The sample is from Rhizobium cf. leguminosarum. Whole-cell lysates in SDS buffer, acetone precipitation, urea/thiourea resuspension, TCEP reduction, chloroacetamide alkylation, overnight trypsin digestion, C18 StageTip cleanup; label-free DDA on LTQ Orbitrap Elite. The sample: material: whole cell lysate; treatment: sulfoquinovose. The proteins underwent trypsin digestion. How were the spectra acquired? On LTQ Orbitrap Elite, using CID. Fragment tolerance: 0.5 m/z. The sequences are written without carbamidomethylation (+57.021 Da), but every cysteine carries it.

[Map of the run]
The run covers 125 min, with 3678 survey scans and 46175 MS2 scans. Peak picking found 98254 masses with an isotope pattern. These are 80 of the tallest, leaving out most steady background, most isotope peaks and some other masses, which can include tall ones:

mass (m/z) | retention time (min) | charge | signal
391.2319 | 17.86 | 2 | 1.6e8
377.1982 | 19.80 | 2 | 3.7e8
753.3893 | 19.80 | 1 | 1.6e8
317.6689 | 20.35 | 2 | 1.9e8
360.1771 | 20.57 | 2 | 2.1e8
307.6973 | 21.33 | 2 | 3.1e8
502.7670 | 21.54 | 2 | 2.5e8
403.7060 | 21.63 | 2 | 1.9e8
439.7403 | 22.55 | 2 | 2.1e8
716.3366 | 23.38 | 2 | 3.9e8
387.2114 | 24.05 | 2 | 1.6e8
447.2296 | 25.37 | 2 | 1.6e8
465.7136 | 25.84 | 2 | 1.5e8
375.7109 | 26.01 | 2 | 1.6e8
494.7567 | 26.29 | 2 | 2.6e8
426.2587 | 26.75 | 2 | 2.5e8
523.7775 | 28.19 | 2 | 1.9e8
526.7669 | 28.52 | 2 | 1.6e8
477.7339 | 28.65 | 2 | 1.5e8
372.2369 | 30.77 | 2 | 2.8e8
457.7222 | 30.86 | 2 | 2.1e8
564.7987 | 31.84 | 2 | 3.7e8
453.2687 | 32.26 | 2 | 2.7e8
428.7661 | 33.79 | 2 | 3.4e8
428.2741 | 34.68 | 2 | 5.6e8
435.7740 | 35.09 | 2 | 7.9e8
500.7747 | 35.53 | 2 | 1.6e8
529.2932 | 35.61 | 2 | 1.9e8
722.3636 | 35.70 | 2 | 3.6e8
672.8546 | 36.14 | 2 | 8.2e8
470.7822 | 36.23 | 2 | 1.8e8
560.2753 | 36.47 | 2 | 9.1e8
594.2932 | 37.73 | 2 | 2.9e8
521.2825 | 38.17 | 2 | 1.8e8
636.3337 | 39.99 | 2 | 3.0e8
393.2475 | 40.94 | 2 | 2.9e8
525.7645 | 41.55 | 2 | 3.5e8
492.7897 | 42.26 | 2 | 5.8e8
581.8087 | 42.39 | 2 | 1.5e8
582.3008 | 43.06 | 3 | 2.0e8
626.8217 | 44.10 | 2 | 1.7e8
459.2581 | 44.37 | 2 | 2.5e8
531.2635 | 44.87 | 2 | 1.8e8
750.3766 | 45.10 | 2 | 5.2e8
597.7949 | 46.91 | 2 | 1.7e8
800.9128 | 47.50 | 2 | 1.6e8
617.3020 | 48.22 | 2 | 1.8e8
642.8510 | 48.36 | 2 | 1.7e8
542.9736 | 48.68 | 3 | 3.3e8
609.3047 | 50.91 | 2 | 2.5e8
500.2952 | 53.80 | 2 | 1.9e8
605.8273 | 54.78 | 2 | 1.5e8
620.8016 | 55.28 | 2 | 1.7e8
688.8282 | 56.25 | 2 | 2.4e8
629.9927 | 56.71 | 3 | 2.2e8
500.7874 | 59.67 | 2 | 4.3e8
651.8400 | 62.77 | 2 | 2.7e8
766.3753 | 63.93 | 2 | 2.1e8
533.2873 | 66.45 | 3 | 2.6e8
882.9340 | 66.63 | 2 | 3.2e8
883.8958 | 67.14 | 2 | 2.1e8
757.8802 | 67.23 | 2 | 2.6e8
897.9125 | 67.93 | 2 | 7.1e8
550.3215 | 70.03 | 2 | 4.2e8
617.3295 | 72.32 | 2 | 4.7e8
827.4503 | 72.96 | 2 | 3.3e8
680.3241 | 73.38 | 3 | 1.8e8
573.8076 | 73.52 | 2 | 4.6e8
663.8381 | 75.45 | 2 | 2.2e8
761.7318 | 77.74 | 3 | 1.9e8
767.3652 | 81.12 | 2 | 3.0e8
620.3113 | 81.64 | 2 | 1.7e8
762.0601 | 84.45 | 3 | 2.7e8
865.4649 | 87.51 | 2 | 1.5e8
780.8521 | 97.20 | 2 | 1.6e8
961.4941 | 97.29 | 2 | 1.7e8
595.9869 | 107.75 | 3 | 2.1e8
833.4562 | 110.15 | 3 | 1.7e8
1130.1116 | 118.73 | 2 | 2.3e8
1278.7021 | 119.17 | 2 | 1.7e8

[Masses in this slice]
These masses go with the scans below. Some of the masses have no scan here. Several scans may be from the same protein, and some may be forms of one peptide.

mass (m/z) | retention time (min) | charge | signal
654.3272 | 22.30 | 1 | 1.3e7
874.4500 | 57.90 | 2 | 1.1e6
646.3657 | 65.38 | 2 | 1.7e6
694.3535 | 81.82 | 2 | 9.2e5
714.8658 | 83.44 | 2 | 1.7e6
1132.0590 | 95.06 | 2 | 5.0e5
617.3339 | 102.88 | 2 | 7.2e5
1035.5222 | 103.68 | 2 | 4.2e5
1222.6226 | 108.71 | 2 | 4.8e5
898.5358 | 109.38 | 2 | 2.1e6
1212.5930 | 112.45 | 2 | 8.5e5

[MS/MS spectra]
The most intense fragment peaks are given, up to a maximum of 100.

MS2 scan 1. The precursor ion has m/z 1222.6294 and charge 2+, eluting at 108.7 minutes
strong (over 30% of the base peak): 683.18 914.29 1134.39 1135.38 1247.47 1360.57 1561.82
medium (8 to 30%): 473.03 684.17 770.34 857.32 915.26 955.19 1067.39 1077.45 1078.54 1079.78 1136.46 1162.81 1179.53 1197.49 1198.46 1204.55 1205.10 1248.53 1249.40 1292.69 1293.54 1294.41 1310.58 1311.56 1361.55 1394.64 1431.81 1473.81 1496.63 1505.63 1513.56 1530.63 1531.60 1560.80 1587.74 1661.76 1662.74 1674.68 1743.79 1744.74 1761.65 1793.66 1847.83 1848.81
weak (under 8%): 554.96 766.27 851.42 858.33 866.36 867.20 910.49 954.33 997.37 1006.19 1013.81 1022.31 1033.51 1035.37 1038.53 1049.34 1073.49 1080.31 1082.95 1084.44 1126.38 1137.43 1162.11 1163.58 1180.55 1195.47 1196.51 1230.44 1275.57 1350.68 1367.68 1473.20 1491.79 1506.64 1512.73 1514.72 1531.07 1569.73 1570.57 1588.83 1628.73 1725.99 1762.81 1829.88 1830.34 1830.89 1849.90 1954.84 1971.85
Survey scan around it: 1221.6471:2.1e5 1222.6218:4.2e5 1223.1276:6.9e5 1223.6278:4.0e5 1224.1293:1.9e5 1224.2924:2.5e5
Ion assignments:
473.03	y5
683.18	y7
684.17	y7 iso1
766.27	b7-NH3
770.34	y8
857.32	y9
858.33	y9 iso1
866.36	b8-H2O
867.20	b8-NH3
914.29	y10
915.26	y10 iso1
954.33	b9-NH3
1067.39	b10-NH3
1077.45	y11
1078.54	y11 iso1
1084.44	b10
1134.39	y12
1135.38	y12 iso1
1179.53	b11-H2O
1197.49	b11
1198.46	b11 iso1
1230.44	y13-NH3
1247.47	y13
1248.53	y13 iso1
1293.54	b12-NH3
1294.41	b12-NH3 iso1
1310.58	b12
1311.56	b12 iso1
1350.68	b13-NH3
1360.57	y14
1361.55	y14 iso1
1367.68	b13
1473.81	y15
1512.73	b14-H2O
1513.56	b14-NH3
1514.72	b14-NH3 iso1
1530.63	b14
1560.80	y16
1569.73	b15-H2O
1587.74	b15
1588.83	b15 iso1
1661.76	y17
1662.74	y17 iso1
1674.68	b16
1743.79	b17-H2O
1761.65	b17
1762.81	b17 iso1
1829.88	y18-H2O
1847.83	y18
1848.81	y18 iso1
1954.84	b19-NH3
1971.85	b19
Peptide matches:
* NANTPVWTSLLLGYGSSPLGPDGK, probability 0.99

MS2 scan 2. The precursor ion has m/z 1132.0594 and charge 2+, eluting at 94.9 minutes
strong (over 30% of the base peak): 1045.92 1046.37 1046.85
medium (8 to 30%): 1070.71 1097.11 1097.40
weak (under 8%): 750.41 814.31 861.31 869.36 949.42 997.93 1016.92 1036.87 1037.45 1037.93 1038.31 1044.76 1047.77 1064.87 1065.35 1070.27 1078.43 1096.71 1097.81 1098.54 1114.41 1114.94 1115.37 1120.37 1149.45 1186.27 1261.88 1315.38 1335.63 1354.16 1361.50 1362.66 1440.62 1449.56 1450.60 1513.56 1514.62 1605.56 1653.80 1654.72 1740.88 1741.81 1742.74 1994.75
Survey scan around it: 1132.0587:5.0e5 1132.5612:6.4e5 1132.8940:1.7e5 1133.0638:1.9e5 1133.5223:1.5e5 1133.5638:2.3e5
Ion assignments:
949.42	y9
1046.37	y20²⁺
1078.43	y10
1097.40	b11-NH3
1114.41	b11
Peptide matches:
* TAPPGVSGFNWAEAQSAFLQGK, probability 0.90

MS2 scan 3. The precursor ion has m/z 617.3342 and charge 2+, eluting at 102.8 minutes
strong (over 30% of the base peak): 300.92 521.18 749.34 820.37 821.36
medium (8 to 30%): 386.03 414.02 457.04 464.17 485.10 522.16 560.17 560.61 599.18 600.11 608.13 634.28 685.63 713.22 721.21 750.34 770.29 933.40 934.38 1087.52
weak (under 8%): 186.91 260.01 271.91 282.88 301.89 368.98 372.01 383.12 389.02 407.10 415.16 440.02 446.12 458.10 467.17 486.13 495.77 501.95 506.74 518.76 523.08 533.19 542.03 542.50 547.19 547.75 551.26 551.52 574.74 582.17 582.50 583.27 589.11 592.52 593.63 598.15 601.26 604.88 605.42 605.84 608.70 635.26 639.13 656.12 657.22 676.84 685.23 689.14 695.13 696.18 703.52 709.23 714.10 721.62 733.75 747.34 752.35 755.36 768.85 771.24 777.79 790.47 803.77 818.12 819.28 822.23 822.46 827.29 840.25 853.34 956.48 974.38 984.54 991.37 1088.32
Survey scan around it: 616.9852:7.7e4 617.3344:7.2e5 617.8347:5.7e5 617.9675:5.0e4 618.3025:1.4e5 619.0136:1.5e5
Ion assignments:
260.01	y2
300.92	b3
386.03	a4
407.10	y3
414.02	b4
415.16	b4 iso1
446.12	y4-H2O
457.04	a5
464.17	y4
485.10	b5
486.13	b5 iso1
521.18	y5
522.16	y5 iso1
560.17	y10²⁺
582.17	b6-H2O
600.11	b6
601.26	b6 iso1
608.13	prec-H2O²⁺
634.28	y6
635.26	y6 iso1
713.22	b7
714.10	b7 iso1
749.34	y7
750.34	y7 iso1
770.29	b8
771.24	b8 iso1
820.37	y8
821.36	y8 iso1
827.29	b9
933.40	y9
934.38	y9 iso1
974.38	b10
1087.52	b11
1088.32	b11 iso1
Peptide matches:
* GGWLADIGGFLK, probability 0.99

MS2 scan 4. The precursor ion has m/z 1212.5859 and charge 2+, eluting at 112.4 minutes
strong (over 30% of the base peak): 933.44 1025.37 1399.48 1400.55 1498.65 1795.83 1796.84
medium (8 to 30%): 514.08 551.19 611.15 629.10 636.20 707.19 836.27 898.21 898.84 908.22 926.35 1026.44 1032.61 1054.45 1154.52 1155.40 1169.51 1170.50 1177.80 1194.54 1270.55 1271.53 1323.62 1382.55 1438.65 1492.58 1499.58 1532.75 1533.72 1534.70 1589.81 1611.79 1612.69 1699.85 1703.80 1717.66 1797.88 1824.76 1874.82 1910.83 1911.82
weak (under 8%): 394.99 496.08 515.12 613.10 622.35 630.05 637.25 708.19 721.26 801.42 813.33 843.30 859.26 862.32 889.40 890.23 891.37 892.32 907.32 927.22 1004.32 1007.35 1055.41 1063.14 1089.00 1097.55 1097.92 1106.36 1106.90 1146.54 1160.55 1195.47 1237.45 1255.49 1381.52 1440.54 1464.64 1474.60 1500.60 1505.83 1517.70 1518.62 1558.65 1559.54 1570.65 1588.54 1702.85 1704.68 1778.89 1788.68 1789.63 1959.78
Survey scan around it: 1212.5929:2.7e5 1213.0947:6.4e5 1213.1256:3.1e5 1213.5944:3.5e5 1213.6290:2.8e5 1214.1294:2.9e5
Ion assignments:
394.99	b4-H2O
496.08	b5-H2O
514.08	b5
515.12	b5 iso1
611.15	b6-H2O
629.10	b6
630.05	b6 iso1
636.20	y6
637.25	y6 iso1
707.19	y7
813.33	b8
836.27	y8
898.84	y17²⁺
907.32	y9
908.22	b9-H2O
926.35	b9
927.22	b9 iso1
1007.35	b10-H2O
1025.37	b10
1026.44	b10 iso1
1054.45	y10
1055.41	y10 iso1
1063.14	y20²⁺
1154.52	b11
1169.51	y11
1170.50	y11 iso1
1237.45	b12-H2O
1255.49	b12
1270.55	y12
1271.53	y12 iso1
1381.52	y13-H2O
1382.55	y13-NH3
1399.48	y13
1400.55	y13 iso1
1498.65	y14
1517.70	b14
1518.62	b14 iso1
1570.65	b15-H2O
1588.54	b15
1611.79	y15
1612.69	y15 iso1
1717.66	b16
1778.89	y17-NH3
1788.68	b17
1789.63	b17 iso1
1795.83	y17
1796.84	y17 iso1
1910.83	y18
1911.82	y18 iso1
Peptide matches:
* DPSLTDPSLVETDFAEAGLTFAK, probability 0.90

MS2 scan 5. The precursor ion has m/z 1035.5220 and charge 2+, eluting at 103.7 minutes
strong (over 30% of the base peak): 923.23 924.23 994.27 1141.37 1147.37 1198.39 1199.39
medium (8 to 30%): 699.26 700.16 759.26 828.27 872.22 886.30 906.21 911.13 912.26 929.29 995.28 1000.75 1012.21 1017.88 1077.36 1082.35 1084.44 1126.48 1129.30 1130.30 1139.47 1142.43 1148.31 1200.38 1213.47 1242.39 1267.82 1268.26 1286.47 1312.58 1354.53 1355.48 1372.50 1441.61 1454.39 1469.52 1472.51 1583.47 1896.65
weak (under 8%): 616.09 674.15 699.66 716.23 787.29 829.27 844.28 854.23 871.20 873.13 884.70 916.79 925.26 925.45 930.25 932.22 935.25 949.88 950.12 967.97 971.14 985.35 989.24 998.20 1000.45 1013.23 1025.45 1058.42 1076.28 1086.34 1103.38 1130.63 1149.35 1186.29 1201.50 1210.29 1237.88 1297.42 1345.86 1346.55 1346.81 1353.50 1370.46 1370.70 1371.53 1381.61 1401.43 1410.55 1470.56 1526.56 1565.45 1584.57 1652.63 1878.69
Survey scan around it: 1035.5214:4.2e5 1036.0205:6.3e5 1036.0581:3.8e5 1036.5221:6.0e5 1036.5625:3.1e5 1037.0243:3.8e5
Ion assignments:
616.09	y5
716.23	b6
844.28	a8
854.23	b8-H2O
872.22	b8
873.13	b8 iso1
906.21	y8-NH3
923.23	y8
924.23	y8 iso1
929.29	b9
930.25	b9 iso1
994.27	y9
995.28	y9 iso1
1058.42	b10-H2O
1076.28	b10
1129.30	b11-H2O
1130.30	b11-H2O iso1
1141.37	y10
1142.43	y10 iso1
1147.37	b11
1148.31	b11 iso1
1198.39	y11
1199.39	y11 iso1
1297.42	y12
1354.53	y13
1355.48	y13 iso1
1469.52	y14
1470.56	y14 iso1
1583.47	b15
1584.57	b15 iso1
Peptide matches:
* IGMWLDGVGFAPPIENPEK, probability 0.99

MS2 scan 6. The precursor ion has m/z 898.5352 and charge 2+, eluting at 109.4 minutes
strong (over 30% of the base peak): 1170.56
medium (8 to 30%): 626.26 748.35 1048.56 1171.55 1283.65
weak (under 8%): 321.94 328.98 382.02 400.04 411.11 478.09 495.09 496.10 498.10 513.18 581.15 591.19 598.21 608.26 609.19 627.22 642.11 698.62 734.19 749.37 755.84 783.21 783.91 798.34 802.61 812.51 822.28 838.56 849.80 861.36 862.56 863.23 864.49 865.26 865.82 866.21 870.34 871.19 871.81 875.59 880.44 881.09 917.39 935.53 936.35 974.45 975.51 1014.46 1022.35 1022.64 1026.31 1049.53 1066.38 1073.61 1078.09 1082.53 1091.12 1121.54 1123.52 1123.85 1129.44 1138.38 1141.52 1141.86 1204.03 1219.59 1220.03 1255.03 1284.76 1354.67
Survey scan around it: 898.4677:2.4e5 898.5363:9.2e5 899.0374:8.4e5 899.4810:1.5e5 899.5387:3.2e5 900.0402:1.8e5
Ion assignments:
495.09	b5-H2O
513.18	b5
608.26	b6-H2O
626.26	b6
627.22	b6 iso1
748.35	y6
749.37	y6 iso1
822.28	b8
861.36	y7
935.53	b9
936.35	b9 iso1
974.45	y8
975.51	y8 iso1
1048.56	b10
1049.53	b10 iso1
1170.56	y10
1171.55	y10 iso1
1283.65	y11
1284.76	y11 iso1
1354.67	y12
Peptide matches:
* ISQLALPVIIPVTEFR, probability 0.99

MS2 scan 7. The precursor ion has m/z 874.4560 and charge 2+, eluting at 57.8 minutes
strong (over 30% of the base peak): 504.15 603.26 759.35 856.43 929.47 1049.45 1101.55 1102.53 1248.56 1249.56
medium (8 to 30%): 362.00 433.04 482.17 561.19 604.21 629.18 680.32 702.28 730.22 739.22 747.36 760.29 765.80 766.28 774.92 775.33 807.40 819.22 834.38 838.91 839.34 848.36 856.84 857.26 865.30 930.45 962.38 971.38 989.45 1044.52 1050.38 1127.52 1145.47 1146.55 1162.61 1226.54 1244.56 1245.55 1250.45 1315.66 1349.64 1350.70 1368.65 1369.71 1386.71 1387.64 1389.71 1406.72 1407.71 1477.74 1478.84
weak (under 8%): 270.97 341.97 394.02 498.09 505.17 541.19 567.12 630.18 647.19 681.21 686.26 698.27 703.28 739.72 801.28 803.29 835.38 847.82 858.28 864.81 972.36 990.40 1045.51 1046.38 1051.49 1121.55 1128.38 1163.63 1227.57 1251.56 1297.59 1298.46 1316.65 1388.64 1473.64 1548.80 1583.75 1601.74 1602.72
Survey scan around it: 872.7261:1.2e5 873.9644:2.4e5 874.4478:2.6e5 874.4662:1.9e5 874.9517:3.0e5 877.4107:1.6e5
Ion assignments:
270.97	b3
341.97	b4
362.00	y3
433.04	y4
482.17	b6-H2O
504.15	y5
505.17	y5 iso1
603.26	y6
604.21	y6 iso1
629.18	b7-H2O
647.19	b7
686.26	b8-H2O
702.28	y7
703.28	y7 iso1
739.22	y16²⁺
759.35	y8
760.29	y8 iso1
774.92	y17²⁺
801.28	b9-H2O
819.22	b9
838.91	y18²⁺
848.36	a10
865.30	prec-H2O²⁺
929.47	y10
930.45	y10 iso1
971.38	b11-H2O
989.45	b11
990.40	b11 iso1
1044.52	y11
1045.51	y11 iso1
1046.38	b12
1101.55	y12
1102.53	y12 iso1
1127.52	b13-H2O
1145.47	b13
1146.55	b13 iso1
1226.54	b14-H2O
1244.56	b14
1245.55	b14 iso1
1248.56	y13
1249.56	y13 iso1
1297.59	b15-H2O
1298.46	b15-H2O iso1
1315.66	b15
1316.65	b15 iso1
1349.64	y14
1350.70	y14 iso1
1368.65	b16-H2O
1369.71	b16-H2O iso1
1386.71	b16
1387.64	b16 iso1
1406.72	y15
1407.71	y15 iso1
1473.64	b17
1477.74	y16
1478.84	y16 iso1
1548.80	y17
1583.75	b18-H2O
1601.74	b18
1602.72	b18 iso1
Peptide matches:
* AQAAGTFGDGLGVVAASQK, probability 0.90

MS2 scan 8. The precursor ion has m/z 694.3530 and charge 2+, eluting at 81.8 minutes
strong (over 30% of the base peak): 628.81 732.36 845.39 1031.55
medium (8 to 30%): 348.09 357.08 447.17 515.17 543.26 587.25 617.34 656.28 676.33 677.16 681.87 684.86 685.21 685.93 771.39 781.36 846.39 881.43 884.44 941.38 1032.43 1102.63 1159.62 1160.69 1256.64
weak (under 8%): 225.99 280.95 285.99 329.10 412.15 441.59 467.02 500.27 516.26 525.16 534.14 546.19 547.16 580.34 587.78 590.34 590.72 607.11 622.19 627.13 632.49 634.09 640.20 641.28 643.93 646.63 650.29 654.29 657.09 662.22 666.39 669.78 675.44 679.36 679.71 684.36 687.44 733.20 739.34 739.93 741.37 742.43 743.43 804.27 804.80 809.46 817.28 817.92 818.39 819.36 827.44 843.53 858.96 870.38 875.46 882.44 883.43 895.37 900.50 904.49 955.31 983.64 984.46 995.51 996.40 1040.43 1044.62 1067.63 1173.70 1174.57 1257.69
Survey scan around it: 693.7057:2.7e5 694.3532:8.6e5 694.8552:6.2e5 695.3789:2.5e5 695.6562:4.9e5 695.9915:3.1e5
Ion assignments:
285.99	b3
329.10	a4
348.09	y4
357.08	b4
447.17	y5
515.17	a5
525.16	b5-H2O
543.26	b5
617.34	y7
628.81	y13²⁺
656.28	b6
657.09	b6 iso1
685.21	prec-H2O²⁺
732.36	y8
733.20	y8 iso1
771.39	b7
827.44	y9-H2O
845.39	y9
846.39	y9 iso1
941.38	b9
1031.55	y10
1032.43	y10 iso1
1040.43	b10
1102.63	y11
1159.62	y12
1160.69	y12 iso1
1256.64	y13
1257.69	y13 iso1
Peptide matches:
* MPGAWLDAVVGSGK, probability 0.99

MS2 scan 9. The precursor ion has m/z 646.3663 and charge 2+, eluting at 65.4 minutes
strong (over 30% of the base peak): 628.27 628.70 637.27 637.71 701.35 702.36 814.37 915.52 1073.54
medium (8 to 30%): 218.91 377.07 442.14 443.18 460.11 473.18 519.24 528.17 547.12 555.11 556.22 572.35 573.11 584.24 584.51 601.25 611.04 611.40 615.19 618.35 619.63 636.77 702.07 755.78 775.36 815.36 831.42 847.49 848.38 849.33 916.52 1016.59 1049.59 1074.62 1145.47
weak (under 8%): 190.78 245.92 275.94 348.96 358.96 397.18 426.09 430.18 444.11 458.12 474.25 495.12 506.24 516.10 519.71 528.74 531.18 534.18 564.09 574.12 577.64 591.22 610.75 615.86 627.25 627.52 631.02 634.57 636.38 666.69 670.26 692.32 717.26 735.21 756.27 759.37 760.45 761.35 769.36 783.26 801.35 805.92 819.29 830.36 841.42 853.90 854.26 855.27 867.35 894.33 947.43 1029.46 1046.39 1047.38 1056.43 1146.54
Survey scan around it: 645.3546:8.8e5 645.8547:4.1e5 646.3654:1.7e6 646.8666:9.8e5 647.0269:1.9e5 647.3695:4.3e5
Ion assignments:
218.91	b2
377.07	b4
460.11	b5-H2O
473.18	y4
474.25	y4 iso1
572.35	y5
591.22	b6
637.27	prec-H2O²⁺
692.32	a7
701.35	y6
801.35	b8-H2O
814.37	y7
815.36	y7 iso1
819.29	b8
915.52	y8
916.52	y8 iso1
1016.59	y9
1029.46	b10-NH3
1046.39	b10
1047.38	b10 iso1
1073.54	y10
1074.62	y10 iso1
1145.47	b11
1146.54	b11 iso1
Peptide matches:
* FAGTTLEVNLVK, probability 0.99

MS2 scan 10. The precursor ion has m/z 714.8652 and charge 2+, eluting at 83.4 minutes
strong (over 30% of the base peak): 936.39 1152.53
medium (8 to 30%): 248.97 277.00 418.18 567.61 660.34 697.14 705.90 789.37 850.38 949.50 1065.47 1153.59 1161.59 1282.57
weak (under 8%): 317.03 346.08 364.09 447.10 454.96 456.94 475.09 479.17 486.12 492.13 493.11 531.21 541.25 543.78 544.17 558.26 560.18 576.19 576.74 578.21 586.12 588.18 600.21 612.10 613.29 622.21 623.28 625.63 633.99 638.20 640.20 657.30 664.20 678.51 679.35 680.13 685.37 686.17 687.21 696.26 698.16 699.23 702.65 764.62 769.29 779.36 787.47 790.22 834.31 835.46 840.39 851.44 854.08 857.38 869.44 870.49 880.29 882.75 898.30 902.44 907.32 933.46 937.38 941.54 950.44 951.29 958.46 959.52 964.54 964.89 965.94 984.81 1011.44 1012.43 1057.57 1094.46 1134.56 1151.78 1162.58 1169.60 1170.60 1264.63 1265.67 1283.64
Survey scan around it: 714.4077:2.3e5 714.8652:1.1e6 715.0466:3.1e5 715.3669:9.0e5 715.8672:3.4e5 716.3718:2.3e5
Ion assignments:
248.97	a2
277.00	b2
346.08	b3-H2O
364.09	b3
418.18	y4
475.09	b4-H2O
493.11	b4
531.21	y5
622.21	b5-H2O
640.20	b5
660.34	y6
705.90	prec-H2O²⁺
769.29	b6
789.37	y7
790.22	y7 iso1
880.29	b7-H2O
898.30	b7
936.39	y8
937.38	y8 iso1
1011.44	b8
1012.43	b8 iso1
1065.47	y9
1094.46	b9-H2O
1134.56	y10-H2O
1152.53	y10
1153.59	y10 iso1
1169.60	b10
1170.60	b10 iso1
1264.63	b11-H2O
1265.67	y11
1282.57	b11
1283.64	b11 iso1
Peptide matches:
* YLSEFEELTGIK, probability 0.99

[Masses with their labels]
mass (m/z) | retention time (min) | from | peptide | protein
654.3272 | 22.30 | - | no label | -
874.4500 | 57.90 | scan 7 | AQAAGTFGDGLGVVAASQK | ABC transporter substrate-binding protein (A0A154IHW5)
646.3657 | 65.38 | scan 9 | FAGTTLEVNLVK | ABC transporter substrate-binding protein (A0A154IHW5)
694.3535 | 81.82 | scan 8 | MPGAWLDAVVGSGK | ABC transporter substrate-binding protein (A0A154IHW5)
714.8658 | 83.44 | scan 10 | YLSEFEELTGIK | ABC transporter substrate-binding protein (A0A154IHW5)
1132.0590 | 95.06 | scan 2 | TAPPGVSGFNWAEAQSAFLQGK | ABC transporter substrate-binding protein (A0A154IHW5)
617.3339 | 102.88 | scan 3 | GGWLADIGGFLK | ABC transporter substrate-binding protein (A0A154IHW5)
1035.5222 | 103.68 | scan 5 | IGMWLDGVGFAPPIENPEK | ABC transporter substrate-binding protein (A0A154IHW5)
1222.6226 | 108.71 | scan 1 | NANTPVWTSLLLGYGSSPLGPDGK | ABC transporter substrate-binding protein (A0A154IHW5)
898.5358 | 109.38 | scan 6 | ISQLALPVIIPVTEFR | ABC transporter substrate-binding protein (A0A154IHW5)
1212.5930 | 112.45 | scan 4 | DPSLTDPSLVETDFAEAGLTFAK | a variant or close relative of ABC transporter substrate-binding protein (A0A154IHW5)

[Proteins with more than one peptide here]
- Scans 1, 2, 3, 4, 5, 6, 7, 8, 9 and 10: 10 peptides of ABC transporter substrate-binding protein (A4A59_22570, A0A154IHW5, Rhizobium leguminosarum) or of its close relatives.